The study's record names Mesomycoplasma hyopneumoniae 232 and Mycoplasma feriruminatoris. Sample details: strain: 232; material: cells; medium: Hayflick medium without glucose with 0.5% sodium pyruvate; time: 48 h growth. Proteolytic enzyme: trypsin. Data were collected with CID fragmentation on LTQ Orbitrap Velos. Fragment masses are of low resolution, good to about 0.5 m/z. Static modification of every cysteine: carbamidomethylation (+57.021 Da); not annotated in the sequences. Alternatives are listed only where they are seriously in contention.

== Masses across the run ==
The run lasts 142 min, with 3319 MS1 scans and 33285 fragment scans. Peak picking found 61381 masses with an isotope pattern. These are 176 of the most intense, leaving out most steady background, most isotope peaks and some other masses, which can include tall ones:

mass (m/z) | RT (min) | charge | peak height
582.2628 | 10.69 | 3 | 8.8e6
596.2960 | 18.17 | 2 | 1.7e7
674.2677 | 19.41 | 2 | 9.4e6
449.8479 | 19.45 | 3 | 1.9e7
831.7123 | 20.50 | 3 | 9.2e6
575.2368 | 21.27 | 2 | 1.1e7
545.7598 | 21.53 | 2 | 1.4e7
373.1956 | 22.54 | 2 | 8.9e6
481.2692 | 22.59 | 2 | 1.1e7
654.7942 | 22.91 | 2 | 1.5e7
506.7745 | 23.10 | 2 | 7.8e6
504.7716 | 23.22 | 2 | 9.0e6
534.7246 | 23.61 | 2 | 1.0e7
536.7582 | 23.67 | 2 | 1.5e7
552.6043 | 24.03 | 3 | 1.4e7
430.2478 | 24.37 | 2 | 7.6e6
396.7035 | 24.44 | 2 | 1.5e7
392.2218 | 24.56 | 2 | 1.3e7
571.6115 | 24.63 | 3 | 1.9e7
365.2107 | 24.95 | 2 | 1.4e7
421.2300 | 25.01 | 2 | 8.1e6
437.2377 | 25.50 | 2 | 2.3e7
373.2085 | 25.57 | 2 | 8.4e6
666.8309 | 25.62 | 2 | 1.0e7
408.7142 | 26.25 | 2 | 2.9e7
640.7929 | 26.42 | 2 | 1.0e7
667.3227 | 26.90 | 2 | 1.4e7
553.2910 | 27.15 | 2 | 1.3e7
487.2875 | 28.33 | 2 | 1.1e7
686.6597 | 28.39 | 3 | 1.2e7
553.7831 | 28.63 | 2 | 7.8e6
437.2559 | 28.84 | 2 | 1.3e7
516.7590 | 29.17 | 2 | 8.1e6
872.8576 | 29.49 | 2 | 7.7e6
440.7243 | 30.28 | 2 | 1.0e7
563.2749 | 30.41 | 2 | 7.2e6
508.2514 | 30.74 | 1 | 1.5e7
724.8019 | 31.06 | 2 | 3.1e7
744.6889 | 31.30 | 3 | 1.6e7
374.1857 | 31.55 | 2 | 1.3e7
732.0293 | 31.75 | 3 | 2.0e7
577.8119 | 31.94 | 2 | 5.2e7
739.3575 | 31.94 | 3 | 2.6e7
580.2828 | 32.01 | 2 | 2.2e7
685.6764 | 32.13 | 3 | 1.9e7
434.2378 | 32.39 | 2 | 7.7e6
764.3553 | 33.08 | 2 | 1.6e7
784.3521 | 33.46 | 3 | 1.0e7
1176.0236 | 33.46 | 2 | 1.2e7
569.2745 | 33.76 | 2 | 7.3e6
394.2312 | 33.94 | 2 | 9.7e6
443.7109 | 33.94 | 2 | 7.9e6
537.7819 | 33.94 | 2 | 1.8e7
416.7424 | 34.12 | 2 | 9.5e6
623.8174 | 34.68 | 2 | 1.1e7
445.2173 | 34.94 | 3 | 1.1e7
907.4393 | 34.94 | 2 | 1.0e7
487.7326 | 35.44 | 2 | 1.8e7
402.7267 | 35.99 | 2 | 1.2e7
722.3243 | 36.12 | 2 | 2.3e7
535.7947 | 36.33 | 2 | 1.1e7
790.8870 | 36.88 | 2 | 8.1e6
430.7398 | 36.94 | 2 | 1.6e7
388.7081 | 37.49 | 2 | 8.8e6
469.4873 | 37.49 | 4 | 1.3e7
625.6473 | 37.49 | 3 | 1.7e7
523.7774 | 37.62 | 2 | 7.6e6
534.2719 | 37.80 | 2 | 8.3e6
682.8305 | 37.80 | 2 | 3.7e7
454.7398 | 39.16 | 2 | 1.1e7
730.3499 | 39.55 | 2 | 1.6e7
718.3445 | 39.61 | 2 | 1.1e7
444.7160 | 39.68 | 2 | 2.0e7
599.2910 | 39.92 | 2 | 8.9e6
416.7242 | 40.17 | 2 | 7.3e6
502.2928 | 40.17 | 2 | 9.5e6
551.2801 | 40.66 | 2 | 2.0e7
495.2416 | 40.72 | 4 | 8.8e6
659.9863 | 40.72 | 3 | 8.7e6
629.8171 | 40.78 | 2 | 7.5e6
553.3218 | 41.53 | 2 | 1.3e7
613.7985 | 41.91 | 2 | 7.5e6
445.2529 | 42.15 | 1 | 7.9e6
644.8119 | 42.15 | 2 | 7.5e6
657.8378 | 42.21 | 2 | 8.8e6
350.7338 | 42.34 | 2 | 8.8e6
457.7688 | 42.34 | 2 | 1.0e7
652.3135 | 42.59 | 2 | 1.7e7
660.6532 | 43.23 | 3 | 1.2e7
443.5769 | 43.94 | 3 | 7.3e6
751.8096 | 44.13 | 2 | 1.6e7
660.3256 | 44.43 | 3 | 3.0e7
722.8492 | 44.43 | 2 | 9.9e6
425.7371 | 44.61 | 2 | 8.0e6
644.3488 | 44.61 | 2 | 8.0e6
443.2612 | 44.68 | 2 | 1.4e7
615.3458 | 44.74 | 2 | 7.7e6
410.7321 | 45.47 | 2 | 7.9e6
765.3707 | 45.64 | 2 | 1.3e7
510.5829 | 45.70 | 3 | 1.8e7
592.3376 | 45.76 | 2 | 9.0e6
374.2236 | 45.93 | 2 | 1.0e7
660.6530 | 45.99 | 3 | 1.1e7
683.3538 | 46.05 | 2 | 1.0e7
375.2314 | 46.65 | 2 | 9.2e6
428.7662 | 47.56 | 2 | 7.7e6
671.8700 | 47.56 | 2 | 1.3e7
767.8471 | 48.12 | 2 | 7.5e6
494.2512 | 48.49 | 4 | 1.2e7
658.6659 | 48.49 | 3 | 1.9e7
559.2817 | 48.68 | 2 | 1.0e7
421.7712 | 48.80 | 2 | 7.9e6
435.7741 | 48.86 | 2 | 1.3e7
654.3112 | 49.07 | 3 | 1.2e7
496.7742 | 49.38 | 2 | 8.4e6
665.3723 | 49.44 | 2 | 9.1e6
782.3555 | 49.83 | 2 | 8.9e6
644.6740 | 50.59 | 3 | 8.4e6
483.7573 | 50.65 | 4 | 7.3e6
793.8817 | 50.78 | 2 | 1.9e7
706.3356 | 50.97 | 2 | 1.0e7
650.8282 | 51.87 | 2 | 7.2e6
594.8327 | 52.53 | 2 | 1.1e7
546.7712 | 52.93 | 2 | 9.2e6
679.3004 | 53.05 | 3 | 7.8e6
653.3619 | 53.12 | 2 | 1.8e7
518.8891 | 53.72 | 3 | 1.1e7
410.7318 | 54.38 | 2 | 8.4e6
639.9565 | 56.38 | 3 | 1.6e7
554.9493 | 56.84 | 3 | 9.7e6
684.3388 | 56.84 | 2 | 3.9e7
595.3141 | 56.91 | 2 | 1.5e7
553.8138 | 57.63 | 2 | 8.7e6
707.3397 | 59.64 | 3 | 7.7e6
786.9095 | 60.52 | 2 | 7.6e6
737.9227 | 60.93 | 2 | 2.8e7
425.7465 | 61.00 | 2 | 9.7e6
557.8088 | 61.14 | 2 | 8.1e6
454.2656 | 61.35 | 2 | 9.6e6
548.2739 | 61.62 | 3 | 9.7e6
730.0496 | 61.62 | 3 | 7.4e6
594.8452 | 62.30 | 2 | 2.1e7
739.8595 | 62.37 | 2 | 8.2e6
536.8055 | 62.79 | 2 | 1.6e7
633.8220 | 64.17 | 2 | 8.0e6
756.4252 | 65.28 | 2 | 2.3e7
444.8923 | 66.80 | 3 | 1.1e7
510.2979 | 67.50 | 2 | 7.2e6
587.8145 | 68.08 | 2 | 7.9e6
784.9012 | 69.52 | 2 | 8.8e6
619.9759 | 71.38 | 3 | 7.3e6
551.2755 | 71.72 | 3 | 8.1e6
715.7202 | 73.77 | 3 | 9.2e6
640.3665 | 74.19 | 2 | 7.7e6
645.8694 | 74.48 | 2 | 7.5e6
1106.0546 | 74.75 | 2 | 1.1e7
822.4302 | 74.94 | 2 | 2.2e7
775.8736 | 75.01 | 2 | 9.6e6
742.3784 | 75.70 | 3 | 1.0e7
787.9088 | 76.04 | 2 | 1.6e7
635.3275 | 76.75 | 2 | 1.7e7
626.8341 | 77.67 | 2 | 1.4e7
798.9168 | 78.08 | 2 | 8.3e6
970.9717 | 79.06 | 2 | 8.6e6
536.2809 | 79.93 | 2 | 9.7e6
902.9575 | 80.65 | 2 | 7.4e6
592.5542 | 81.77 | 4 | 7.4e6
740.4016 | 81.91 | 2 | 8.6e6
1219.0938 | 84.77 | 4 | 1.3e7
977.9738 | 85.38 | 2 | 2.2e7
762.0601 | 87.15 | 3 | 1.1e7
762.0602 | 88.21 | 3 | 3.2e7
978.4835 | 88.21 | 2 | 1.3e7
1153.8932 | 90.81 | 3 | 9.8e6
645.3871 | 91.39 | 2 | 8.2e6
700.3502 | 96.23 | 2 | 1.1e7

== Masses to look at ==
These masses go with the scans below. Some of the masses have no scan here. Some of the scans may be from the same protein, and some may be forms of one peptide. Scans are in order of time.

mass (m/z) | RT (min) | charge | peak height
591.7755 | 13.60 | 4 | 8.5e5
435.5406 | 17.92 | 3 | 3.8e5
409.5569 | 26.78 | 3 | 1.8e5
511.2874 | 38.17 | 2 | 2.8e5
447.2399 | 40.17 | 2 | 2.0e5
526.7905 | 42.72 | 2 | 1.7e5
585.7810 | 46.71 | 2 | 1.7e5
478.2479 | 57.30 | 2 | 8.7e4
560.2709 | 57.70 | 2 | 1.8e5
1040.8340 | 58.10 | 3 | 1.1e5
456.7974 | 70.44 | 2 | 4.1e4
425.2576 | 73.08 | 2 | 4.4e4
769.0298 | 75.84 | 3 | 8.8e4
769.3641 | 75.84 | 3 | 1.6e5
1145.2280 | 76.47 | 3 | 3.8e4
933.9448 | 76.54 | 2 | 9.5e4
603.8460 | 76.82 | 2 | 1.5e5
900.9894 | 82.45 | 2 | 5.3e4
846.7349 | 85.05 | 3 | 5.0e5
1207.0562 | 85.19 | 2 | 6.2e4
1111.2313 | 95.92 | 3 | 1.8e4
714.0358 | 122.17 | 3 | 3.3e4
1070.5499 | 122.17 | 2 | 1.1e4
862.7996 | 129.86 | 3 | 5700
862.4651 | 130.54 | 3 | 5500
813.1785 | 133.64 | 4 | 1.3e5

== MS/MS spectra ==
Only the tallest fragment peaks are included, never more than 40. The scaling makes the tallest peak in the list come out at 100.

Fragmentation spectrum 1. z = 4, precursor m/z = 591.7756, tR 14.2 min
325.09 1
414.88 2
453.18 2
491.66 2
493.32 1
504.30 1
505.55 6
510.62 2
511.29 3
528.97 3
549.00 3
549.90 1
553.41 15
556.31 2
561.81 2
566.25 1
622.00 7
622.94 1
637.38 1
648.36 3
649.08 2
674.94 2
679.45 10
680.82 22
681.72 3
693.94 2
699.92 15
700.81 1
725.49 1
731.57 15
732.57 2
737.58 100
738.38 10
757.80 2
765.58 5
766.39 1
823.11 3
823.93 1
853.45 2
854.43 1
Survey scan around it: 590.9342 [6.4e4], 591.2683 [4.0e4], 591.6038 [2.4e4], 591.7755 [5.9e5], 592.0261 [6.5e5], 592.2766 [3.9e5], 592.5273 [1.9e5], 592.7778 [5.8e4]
Peak labels: no assignments
Matches: unassigned

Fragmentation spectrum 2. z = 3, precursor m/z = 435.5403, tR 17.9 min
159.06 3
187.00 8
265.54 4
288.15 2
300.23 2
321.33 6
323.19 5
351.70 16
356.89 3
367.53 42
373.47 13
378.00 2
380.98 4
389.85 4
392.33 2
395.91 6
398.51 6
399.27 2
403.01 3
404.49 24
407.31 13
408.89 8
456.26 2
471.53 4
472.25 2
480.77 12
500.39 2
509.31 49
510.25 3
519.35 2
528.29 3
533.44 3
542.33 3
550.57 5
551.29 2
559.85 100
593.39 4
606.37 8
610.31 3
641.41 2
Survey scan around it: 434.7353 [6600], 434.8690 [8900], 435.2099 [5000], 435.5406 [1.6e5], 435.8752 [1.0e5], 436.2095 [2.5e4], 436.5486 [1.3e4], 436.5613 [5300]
Peak labels: no assignments
Matches: no reliable match

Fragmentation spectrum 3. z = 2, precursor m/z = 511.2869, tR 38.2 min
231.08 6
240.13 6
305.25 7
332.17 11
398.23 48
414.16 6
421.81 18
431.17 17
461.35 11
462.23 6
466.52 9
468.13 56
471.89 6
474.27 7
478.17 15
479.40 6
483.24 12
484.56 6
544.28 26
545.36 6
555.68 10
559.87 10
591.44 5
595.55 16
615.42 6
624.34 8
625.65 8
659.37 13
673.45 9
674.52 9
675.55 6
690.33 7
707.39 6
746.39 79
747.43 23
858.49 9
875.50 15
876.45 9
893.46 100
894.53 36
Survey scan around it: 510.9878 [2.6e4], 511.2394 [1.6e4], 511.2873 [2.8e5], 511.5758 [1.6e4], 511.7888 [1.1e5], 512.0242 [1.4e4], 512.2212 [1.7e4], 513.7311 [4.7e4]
Peak labels: 332.17 -> y3 +GQK, 431.17 -> y4 +V, 544.28 -> y5 +I, 659.37 -> y6 +D, 746.39 -> y7 +S, 893.46 -> y8 +F, 478.17 -> b4, 591.44 -> b5 +I, 690.33 -> b6 +V, 747.43 -> b7 +G, 875.50 -> b8 +Q, 414.16 -> y4-NH3, 858.49 -> b8-NH3, 545.36 -> y5 13C, 894.53 -> y8 13C
Matches:
1) KFSDIVGQK (99%)

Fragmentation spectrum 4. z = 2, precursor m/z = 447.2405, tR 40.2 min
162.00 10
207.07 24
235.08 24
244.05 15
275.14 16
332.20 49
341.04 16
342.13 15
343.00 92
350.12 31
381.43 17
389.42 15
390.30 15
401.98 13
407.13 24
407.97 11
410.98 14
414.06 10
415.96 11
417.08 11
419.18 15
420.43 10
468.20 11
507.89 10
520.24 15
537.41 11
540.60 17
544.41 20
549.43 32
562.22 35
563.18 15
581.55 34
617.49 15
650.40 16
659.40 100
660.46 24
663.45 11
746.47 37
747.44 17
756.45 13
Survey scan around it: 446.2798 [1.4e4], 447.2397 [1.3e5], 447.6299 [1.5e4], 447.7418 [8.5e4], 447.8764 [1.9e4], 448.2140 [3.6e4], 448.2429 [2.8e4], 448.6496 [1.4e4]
Compared with scan 3, this peptide measures about 128.09 Da lighter. Shared peaks include that scan's y3, y5, y6 and y7. Moved by the same mass: scan 3's b4 to 350.12 (b3 here), b6 to 562.22 (b5 here).
Peak labels: 275.14 -> y2 +QK, 332.20 -> y3 +G, 544.41 -> y5 +IV, 659.40 -> y6 +D, 746.47 -> y7 +S, 235.08 -> b2 +FS, 350.12 -> b3 +D, 562.22 -> b5 +IV, 207.07 -> a2, 563.18 -> b5 13C, 660.46 -> y6 13C
Matches:
1) FSDIVGQK (99%)

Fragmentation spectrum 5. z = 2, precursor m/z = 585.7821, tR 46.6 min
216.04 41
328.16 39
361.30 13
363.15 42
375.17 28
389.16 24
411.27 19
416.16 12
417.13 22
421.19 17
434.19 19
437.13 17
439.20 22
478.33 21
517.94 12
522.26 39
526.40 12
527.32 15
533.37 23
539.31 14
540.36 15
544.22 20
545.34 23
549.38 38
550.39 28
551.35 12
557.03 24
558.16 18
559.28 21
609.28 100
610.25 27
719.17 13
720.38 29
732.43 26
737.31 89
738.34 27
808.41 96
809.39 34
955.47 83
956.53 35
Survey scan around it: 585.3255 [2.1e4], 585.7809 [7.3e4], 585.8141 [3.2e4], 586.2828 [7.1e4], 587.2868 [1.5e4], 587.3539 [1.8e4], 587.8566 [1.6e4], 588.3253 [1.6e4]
Peak labels: 375.17 -> y3 +NNK, 522.26 -> y4 +F, 609.28 -> y5 +S, 737.31 -> y6 +Q, 808.41 -> y7 +A, 955.47 -> y8 +F, 478.33 -> y8^2+, 216.04 -> b2 +TN, 363.15 -> b3 +F, 434.19 -> b4 +A, 526.40 -> y9-H2O^2+, 416.16 -> b4-H2O, 417.13 -> b4-NH3, 544.22 -> b5-H2O, 610.25 -> y5 13C, 738.34 -> y6 13C, 809.39 -> y7 13C, 956.53 -> y8 13C
Matches:
1) TNFAQSFNNK (99%)

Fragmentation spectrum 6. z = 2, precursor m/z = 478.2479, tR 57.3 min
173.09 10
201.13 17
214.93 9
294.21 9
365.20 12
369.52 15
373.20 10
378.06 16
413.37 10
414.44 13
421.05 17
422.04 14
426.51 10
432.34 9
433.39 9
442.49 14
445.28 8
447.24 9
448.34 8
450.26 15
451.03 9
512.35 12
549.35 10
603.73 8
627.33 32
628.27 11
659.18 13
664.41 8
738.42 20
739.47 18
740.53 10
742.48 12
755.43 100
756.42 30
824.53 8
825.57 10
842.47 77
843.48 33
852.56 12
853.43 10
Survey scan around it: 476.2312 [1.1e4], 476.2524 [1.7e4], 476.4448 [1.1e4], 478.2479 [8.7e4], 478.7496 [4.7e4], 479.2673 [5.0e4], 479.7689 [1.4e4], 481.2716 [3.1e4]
Peak labels: 294.21 -> y2 +FK, 365.20 -> y3 +A, 512.35 -> y4 +F, 627.33 -> y5 +D, 755.43 -> y6 +Q, 842.47 -> y7 +S, 201.13 -> b2 +IS, 738.42 -> y6-NH3, 173.09 -> a2, 628.27 -> y5 13C, 756.42 -> y6 13C, 843.48 -> y7 13C
Matches:
1) ISQDFAFK (99%)

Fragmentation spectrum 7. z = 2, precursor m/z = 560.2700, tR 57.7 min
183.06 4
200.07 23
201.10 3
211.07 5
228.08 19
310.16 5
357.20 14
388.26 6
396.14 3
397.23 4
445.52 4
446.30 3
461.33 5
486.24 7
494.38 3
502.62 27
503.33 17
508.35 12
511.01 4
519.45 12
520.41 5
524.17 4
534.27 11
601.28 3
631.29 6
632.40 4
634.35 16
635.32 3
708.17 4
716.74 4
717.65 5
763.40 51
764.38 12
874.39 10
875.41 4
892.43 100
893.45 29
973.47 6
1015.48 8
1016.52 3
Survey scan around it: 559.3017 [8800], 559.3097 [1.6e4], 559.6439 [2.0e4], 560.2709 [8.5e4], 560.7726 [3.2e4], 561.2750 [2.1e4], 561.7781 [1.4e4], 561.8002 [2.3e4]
Peak labels: 388.26 -> y3 +QIK, 519.45 -> y4 +M, 634.35 -> y5 +D, 763.40 -> y6 +E, 892.43 -> y7 +E, 503.33 -> y8^2+ +L, 228.08 -> b2 +NL, 357.20 -> b3 +E, 486.24 -> b4 +E, 601.28 -> b5 +D, 973.47 -> b8 +MQI, 874.39 -> y7-H2O, 211.07 -> b2-NH3, 200.07 -> a2, 520.41 -> y4 13C, 635.32 -> y5 13C, 764.38 -> y6 13C, 893.45 -> y7 13C
Matches:
1) NLEEDMQIK (99%)

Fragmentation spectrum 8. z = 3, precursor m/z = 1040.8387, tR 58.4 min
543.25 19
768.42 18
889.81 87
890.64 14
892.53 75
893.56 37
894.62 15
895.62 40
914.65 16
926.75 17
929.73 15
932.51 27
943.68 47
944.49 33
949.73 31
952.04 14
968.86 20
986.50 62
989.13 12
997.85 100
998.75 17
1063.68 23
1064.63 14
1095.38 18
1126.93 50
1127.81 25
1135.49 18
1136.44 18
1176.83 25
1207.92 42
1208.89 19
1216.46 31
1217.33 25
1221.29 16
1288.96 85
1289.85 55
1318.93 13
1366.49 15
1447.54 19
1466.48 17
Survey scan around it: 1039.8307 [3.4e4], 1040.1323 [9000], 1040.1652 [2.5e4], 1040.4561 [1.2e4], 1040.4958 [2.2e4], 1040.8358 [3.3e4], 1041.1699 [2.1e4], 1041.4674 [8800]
Peak labels: no assignments
Matches: unknown

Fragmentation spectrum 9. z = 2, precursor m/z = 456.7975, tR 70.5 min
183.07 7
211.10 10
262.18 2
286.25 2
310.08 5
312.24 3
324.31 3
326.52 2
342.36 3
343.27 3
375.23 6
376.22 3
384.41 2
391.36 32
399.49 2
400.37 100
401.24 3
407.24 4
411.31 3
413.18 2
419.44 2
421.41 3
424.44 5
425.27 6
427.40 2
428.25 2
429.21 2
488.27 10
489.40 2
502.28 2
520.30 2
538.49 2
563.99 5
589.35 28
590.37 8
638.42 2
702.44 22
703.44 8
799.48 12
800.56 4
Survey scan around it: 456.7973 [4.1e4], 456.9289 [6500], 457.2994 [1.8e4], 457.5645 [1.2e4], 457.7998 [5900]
Peak labels: 262.18 -> y2 +SR, 375.23 -> y3 +L, 488.27 -> y4 +I, 589.35 -> y5 +T, 702.44 -> y6 +L, 799.48 -> y7 +P, 400.37 -> y7^2+, 211.10 -> b2 +IP, 324.31 -> b3 +L, 425.27 -> b4 +T, 391.36 -> y7-H2O^2+, 407.24 -> b4-H2O, 520.30 -> b5-H2O, 183.07 -> a2, 489.40 -> y4 13C, 590.37 -> y5 13C, 703.44 -> y6 13C, 800.56 -> y7 13C
Matches:
1) IPLTILSR (99%)

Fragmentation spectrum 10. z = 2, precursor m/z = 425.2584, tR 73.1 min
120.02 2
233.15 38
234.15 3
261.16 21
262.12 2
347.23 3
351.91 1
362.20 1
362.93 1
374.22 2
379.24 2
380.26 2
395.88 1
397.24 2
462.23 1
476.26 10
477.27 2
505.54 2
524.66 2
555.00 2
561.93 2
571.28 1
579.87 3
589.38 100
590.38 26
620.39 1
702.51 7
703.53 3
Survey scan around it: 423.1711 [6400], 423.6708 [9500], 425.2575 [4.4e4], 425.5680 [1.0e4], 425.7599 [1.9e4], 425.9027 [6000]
Peak labels: 347.23 -> y3 +SLK, 476.26 -> y4 +E, 589.38 -> y5 +L, 702.51 -> y6 +L, 261.16 -> b2 +FL, 374.22 -> b3 +L, 590.38 -> b5 +ES, 233.15 -> a2, 477.27 -> y4 13C
Matches:
1) FLLESLK (99%)

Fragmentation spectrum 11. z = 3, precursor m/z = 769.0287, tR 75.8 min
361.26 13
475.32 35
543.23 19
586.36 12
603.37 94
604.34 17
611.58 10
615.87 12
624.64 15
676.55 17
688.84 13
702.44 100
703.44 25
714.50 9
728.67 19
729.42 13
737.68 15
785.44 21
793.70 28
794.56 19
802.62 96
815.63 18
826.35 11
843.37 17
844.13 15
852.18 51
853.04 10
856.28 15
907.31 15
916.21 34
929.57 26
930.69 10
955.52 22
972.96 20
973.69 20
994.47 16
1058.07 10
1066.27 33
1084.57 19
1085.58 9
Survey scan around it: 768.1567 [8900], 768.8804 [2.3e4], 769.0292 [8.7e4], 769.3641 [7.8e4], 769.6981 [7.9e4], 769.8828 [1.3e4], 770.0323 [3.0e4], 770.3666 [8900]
Peak labels: 361.26 -> y2 +WR, 475.32 -> y3 +N, 603.37 -> y4 +Q, 702.44 -> y5 +V, 815.63 -> y6 +L, 929.57 -> y7 +N, 611.58 -> y9^2+ +YE, 955.52 -> b8, 1084.57 -> b9 +E, 624.64 -> b10^2+ +Y, 688.84 -> b11^2+ +E, 802.62 -> b13^2+ +NL, 852.18 -> b14^2+ +V, 916.21 -> b15^2+ +Q, 972.96 -> b16^2+ +N, 1066.27 -> b17^2+ +W, 586.36 -> y4-NH3 or a5, 604.34 -> y4 13C, 703.44 -> y5 13C, 930.69 -> y7 13C, 1085.58 -> b9 13C
Matches:
1) NFHSQNQVEYENLVQNWR (99%)

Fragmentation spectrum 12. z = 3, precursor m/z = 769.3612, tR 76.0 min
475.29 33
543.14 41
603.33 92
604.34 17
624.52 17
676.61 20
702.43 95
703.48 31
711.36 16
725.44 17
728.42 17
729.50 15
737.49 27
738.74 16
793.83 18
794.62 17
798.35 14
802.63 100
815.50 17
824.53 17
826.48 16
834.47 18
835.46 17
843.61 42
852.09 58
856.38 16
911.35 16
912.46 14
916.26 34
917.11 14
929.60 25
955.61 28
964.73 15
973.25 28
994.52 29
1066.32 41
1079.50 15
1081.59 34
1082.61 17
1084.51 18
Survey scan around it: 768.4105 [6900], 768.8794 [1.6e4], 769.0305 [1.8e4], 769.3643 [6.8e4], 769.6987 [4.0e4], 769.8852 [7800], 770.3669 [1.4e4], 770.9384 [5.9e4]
Peak labels: 475.29 -> y3 +NWR, 603.33 -> y4 +Q, 702.43 -> y5 +V, 815.50 -> y6 +L, 929.60 -> y7 +N, 725.44 -> y11^2+, 728.42 -> b6, 856.38 -> b7 +Q, 955.61 -> b8 +V, 1084.51 -> b9 +E, 543.14 -> b9^2+, 624.52 -> b10^2+ +Y, 802.63 -> b13^2+ +ENL, 852.09 -> b14^2+ +V, 916.26 -> b15^2+ +Q, 973.25 -> b16^2+ +N, 1066.32 -> b17^2+ +W, 711.36 -> b6-NH3, 604.34 -> y4 13C, 703.48 -> y5 13C
Matches:
1) NFHSQNQVEYENLVQNWR via the M+1 peak (75%)

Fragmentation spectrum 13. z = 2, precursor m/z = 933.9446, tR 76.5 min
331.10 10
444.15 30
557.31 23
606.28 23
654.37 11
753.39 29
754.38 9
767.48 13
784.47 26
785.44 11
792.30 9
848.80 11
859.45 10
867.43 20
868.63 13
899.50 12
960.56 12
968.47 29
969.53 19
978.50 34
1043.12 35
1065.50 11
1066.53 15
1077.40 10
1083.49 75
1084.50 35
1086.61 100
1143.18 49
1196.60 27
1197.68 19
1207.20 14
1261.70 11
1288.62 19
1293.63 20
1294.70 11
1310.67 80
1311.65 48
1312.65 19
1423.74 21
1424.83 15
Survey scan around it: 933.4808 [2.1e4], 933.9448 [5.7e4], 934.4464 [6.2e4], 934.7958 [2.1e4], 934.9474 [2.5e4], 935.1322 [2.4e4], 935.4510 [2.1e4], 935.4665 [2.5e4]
Peak labels: 606.28 -> y6, 753.39 -> y7 +F, 867.43 -> y8 +N, 968.47 -> y9 +T, 1083.49 -> y10 +D, 1196.60 -> y11 +L, 1310.67 -> y12 +N, 1423.74 -> y13 +I, 331.10 -> b3 +DTN, 444.15 -> b4 +L, 557.31 -> b5 +I, 784.47 -> b7 +NL, 899.50 -> b8 +D, 1261.70 -> b11 +TNF, 1065.50 -> y10-H2O, 1066.53 -> y10-NH3, 1293.63 -> y12-NH3, 654.37 -> b6-NH3, 767.48 -> b7-NH3, 1086.61 -> a10, 754.38 -> y7 13C, 785.44 -> b7 13C, 868.63 -> y8 13C, 969.53 -> y9 13C, 1084.50 -> y10 13C, 1197.68 -> y11 13C, 1294.70 -> y12-NH3 13C, 1311.65 -> y12 13C, 1424.83 -> y13 13C
Matches:
1) DTNLINLDTNFGNNSSK (99%)

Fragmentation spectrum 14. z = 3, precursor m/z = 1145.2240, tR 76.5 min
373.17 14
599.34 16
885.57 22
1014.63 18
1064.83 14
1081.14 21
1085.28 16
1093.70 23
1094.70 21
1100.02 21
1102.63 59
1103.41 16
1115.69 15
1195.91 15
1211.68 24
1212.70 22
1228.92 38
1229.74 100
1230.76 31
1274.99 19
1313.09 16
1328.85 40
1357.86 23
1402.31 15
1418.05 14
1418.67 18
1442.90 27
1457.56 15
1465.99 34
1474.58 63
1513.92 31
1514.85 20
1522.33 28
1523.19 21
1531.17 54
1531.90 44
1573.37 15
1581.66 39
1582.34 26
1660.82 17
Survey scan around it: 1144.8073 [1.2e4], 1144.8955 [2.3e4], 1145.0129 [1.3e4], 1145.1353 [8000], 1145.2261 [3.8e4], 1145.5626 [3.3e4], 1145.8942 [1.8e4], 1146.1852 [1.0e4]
Peak labels: 885.57 -> y8, 1014.63 -> y9 +E, 1115.69 -> y10 +T, 1229.74 -> y11 +N, 1328.85 -> y12 +V, 1442.90 -> y13 +N, 1513.92 -> y14 +A, 1660.82 -> y31^2+, 1357.86 -> b13, 1274.99 -> b24^2+, 1418.05 -> b27^2+ +NTA, 1474.58 -> b28^2+ +I, 1531.17 -> b29^2+ +L, 1581.66 -> b30^2+ +T, 1465.99 -> b28-H2O^2+, 1522.33 -> b29-H2O^2+, 1211.68 -> b12-NH3 or y11-H2O, 1230.76 -> y11 13C, 1514.85 -> y14 13C
Matches:
1) ITSYGQHATGIVEGDEN[+0.9840]FANVNTENTAILTPR (75%)
2) ITSYGQHATGIVEGDENFAN[+0.9840]VNTENTAILTPR (10%)
Positional isomers that this scan does not fully resolve.

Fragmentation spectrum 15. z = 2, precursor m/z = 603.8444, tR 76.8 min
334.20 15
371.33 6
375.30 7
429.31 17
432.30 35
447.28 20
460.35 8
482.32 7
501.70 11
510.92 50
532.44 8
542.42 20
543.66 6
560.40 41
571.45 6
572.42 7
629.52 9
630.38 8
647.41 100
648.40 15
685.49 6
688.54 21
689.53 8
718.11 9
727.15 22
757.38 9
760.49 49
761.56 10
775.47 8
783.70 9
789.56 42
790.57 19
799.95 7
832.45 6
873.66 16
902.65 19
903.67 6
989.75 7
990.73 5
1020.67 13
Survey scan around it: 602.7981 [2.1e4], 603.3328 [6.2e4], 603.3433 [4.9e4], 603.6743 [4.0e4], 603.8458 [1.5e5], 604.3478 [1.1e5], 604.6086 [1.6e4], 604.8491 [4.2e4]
Peak labels: 375.30 -> y3 +SLR, 432.30 -> y4 +G, 647.41 -> y6 +SQ, 760.49 -> y7 +L, 873.66 -> y8 +L, 1020.67 -> y9 +F, 510.92 -> y9^2+, 334.20 -> b3 +SVF, 447.28 -> b4 +L, 775.47 -> b7 +LSQ, 832.45 -> b8 +G, 429.31 -> b4-H2O, 542.42 -> b5-H2O, 532.44 -> a5, 560.40 -> y5 or b5, 648.40 -> y6 13C, 761.56 -> y7 13C
Matches:
1) SVFLLSQGSLR (99%)

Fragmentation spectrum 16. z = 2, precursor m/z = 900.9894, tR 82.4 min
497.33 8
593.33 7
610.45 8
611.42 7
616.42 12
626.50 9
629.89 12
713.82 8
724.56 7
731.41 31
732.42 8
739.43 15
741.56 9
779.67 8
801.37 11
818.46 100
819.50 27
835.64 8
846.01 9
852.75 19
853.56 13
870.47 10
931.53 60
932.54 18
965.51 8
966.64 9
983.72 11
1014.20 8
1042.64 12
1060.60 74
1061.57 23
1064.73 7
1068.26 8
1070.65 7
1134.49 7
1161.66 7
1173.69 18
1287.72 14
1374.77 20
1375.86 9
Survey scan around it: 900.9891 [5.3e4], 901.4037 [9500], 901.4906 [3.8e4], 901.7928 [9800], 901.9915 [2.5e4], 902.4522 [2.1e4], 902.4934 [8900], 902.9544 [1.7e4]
Peak labels: 616.42 -> y5, 731.41 -> y6 +D, 818.46 -> y7 +S, 931.53 -> y8 +I, 1060.60 -> y9 +E, 1173.69 -> y10 +L, 1287.72 -> y11 +N, 1374.77 -> y12 +S, 741.56 -> b7, 870.47 -> b8 +E, 983.72 -> b9 +I, 1070.65 -> b10 +S, 801.37 -> y7-NH3, 835.64 -> y15-H2O^2+, 497.33 -> b5-NH3, 610.45 -> b6-H2O, 724.56 -> b7-NH3, 965.51 -> b9-H2O, 966.64 -> b9-NH3, 1042.64 -> a10 or y9-H2O, 732.42 -> y6 13C, 819.50 -> y7 13C, 932.54 -> y8 13C, 1061.57 -> y9 13C, 1375.86 -> y12 13C
Matches:
1) ILSLSNLEISDQNNIK (99%)

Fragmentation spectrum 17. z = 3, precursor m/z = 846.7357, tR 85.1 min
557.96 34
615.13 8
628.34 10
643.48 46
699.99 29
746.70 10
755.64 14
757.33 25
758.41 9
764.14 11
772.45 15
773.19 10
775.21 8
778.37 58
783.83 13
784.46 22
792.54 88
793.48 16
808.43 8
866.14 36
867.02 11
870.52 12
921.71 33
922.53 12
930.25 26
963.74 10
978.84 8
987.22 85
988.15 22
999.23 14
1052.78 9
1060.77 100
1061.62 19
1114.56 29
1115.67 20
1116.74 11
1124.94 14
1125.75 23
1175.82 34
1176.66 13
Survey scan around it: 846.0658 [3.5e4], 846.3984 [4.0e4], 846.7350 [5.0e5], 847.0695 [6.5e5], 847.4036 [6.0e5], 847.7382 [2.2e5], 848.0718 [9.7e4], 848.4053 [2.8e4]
Peak labels: 628.34 -> y5, 757.33 -> y6 +E, 870.52 -> y7 +I, 1114.56 -> y9 +PF, 557.96 -> y9^2+, 643.48 -> y11^2+ +GN, 699.99 -> y12^2+ +I, 764.14 -> y13^2+ +Q, 792.54 -> y14^2+ +G, 866.14 -> y15^2+ +F, 930.25 -> y16^2+ +Q, 987.22 -> y17^2+ +N, 1060.77 -> y18^2+ +F, 1124.94 -> y19^2+ +E, 1175.82 -> y20^2+ +T, 808.43 -> b7, 978.84 -> y17-NH3^2+, 758.41 -> y6 13C, 1115.67 -> y9 13C
Matches:
1) STTEFNQFGQIGNPFIETENHK (99%)

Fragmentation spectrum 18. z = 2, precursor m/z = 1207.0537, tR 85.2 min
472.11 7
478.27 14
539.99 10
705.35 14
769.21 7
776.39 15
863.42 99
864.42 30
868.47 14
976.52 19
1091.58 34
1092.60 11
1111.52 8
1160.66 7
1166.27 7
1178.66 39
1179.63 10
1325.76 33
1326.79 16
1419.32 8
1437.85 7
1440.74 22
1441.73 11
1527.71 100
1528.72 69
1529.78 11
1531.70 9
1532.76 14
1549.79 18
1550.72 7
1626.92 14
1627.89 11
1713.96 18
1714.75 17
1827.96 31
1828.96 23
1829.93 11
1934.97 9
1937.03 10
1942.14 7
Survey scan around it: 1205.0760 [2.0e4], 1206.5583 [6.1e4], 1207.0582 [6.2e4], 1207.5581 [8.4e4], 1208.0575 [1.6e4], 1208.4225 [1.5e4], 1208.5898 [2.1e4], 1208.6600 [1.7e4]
Peak labels: 478.27 -> y4, 705.35 -> y6 +NL, 776.39 -> y7 +A, 863.42 -> y8 +S, 976.52 -> y9 +I, 1091.58 -> y10 +D, 1178.66 -> y11 +S, 1325.76 -> y12 +F, 1440.74 -> y13 +D, 1527.71 -> y14 +S, 1626.92 -> y15 +V, 1713.96 -> y16 +S, 1827.96 -> y17 +N, 472.11 -> b4, 1549.79 -> b14, 1934.97 -> b18, 1160.66 -> y11-H2O, 769.21 -> b7-NH3, 868.47 -> b8-NH3, 1531.70 -> b14-H2O, 1532.76 -> b14-NH3, 864.42 -> y8 13C, 1179.63 -> y11 13C, 1326.79 -> y12 13C, 1441.73 -> y13 13C, 1528.72 -> y14 13C, 1550.72 -> b14 13C, 1627.89 -> y15 13C, 1828.96 -> y17 13C
Matches:
1) IDENINSVSDFSDISANLSEDK via the M+1 peak (85%)
2) IDENIN[+0.9840]SVSDFSDISANLSEDK (10%)
The extra dalton could be deamidation or an isotope peak.

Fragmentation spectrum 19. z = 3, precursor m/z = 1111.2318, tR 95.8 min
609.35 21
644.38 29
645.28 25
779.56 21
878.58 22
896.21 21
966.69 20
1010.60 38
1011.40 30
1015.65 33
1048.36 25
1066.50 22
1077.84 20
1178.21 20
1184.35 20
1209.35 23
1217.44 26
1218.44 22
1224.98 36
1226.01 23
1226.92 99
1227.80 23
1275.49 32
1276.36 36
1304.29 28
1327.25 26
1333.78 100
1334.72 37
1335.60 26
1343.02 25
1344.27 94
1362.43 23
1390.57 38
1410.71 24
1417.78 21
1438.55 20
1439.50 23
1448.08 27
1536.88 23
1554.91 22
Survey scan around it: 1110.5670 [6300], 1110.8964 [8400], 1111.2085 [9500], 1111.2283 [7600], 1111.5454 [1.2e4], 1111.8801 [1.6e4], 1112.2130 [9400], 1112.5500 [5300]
Peak labels: no assignments
Matches: no peptide assigned

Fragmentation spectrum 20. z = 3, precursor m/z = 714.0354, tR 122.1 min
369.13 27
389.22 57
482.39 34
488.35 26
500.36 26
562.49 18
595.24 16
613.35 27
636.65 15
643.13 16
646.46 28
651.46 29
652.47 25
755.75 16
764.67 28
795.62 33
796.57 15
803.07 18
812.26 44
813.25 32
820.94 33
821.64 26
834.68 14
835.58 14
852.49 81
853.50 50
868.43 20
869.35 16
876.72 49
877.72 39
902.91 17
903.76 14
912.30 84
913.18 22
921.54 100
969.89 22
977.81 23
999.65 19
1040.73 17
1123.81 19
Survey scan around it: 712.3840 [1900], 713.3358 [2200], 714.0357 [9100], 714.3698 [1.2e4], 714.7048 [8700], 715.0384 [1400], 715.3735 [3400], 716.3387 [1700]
Peak labels: 389.22 -> y3 +NQK, 488.35 -> y4 +V, 651.46 -> y5 +Y, 795.62 -> y7 +SG, 852.49 -> y8 +G, 999.65 -> y9 +F, 764.67 -> y14^2+, 820.94 -> y15^2+ +L, 977.81 -> y18^2+ +ISI, 500.36 -> b5, 613.35 -> b6 +L, 1040.73 -> b10, 876.72 -> b17^2+, 482.39 -> b5-H2O, 562.49 -> b11-H2O^2+, 796.57 -> y7 13C, 853.50 -> y8 13C
Matches:
1) DAISILEQVATFGSGYVNQK (99%)

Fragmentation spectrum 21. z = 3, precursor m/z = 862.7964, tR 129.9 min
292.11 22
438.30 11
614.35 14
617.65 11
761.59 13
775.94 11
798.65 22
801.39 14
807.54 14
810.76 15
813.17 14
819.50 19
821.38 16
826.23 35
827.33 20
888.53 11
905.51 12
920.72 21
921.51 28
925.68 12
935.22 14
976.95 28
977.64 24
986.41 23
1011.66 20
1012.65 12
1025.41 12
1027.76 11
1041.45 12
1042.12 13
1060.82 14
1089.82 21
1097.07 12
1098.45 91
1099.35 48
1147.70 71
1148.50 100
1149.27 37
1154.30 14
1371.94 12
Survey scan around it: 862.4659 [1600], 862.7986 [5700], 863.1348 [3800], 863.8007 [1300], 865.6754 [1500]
Peak labels: 614.35 -> y6, 1011.66 -> y9 +EMH, 1371.94 -> y12 +FNV, 807.54 -> y14^2+ +Q[+0.9840]I, 920.72 -> y16^2+ +LL, 976.95 -> y17^2+ +L, 1041.45 -> y18^2+ +E, 1098.45 -> y19^2+ +N, 1148.50 -> y20^2+ +V, 292.11 -> b2 +YQ, 798.65 -> y14-H2O^2+, 1012.65 -> y9 13C
Matches:
1) YQVNELLLQ[+0.9840]IFNVEMHPLVASK (35%)
2) YQVNELLLQIFN[+0.9840]VEMHPLVASK (35%)
3) YQVNELLLQIFNVEMHPLVASK via the M+1 peak (15%)

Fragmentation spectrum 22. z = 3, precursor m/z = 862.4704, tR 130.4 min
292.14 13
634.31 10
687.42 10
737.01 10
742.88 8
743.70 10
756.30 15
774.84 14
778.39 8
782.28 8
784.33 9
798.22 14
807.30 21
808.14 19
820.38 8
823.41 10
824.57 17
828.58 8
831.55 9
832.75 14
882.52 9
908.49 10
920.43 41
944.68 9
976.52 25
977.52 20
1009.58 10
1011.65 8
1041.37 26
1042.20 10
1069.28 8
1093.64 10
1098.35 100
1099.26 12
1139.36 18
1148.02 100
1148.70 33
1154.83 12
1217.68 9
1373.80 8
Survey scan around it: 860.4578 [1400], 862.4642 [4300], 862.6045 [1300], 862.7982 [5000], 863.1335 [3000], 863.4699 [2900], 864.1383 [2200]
Peak labels: 882.52 -> y8, 1011.65 -> y9 +E, 742.88 -> y13^2+, 807.30 -> y14^2+ +Q, 920.43 -> y16^2+ +LL, 976.52 -> y17^2+ +L, 1041.37 -> y18^2+ +E, 1098.35 -> y19^2+ +N, 1148.02 -> y20^2+ +V, 292.14 -> b2 +YQ, 634.31 -> b5 +VNE, 1093.64 -> y10-NH3
Matches:
1) YQVNELLLQIFNVEMHPLVASK (90%)

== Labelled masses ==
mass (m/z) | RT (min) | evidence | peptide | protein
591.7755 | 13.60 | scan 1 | unknown | -
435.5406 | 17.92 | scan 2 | unknown | -
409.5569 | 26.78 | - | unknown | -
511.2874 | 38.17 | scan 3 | KFSDIVGQK | dnaX
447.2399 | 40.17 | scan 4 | FSDIVGQK | dnaX
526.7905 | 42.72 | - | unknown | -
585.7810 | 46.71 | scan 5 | TNFAQSFNNK | dnaX
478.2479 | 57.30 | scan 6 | ISQDFAFK | dnaX
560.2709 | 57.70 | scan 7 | NLEEDMQIK | dnaX
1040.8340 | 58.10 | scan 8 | unknown | -
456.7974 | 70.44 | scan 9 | IPLTILSR | dnaX
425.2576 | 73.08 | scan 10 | FLLESLK | dnaX
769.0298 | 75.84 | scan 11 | NFHSQNQVEYENLVQNWR | dnaX
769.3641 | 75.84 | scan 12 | NFHSQNQVEYENLVQNWR via the M+1 peak (uncertain) | dnaX, if the peptide is right
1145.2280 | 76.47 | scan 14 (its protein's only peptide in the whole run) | ITSYGQHATGIVEGDEN[+0.9840]FANVNTENTAILTPR (site uncertain) | mhp027 (rests on one peptide)
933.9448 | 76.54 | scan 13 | DTNLINLDTNFGNNSSK | dnaX
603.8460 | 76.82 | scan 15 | SVFLLSQGSLR | dnaX
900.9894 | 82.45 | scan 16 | ILSLSNLEISDQNNIK | dnaX
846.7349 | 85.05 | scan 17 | STTEFNQFGQIGNPFIETENHK | dnaX
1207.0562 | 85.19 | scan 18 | IDENINSVSDFSDISANLSEDK via the M+1 peak | dnaX
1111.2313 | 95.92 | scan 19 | unknown | -
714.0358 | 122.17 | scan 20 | DAISILEQVATFGSGYVNQK | dnaX
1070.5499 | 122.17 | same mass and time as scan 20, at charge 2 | DAISILEQVATFGSGYVNQK | dnaX
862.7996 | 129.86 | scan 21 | YQVNELLLQ[+0.9840]IFNVEMHPLVASK (modification uncertain) | dnaX
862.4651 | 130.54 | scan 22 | YQVNELLLQIFNVEMHPLVASK | dnaX
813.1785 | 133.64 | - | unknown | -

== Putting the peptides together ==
- Scans 3, 4, 5, 6, 7, 9, 10, 11, 13, 15, 16, 17, 18, 20, 21 and 22: 15 peptides of DNA polymerase III subunit gamma/tau (dnaX, Q601S8, Mesomycoplasma hyopneumoniae). These scans cover residues 23-38, 168-175, 211-241, 323-330, 359-374, 427-435, 465-486, 517-565, 590-607 and 660-681 of its 726 residues. Scan 12 may belong here too.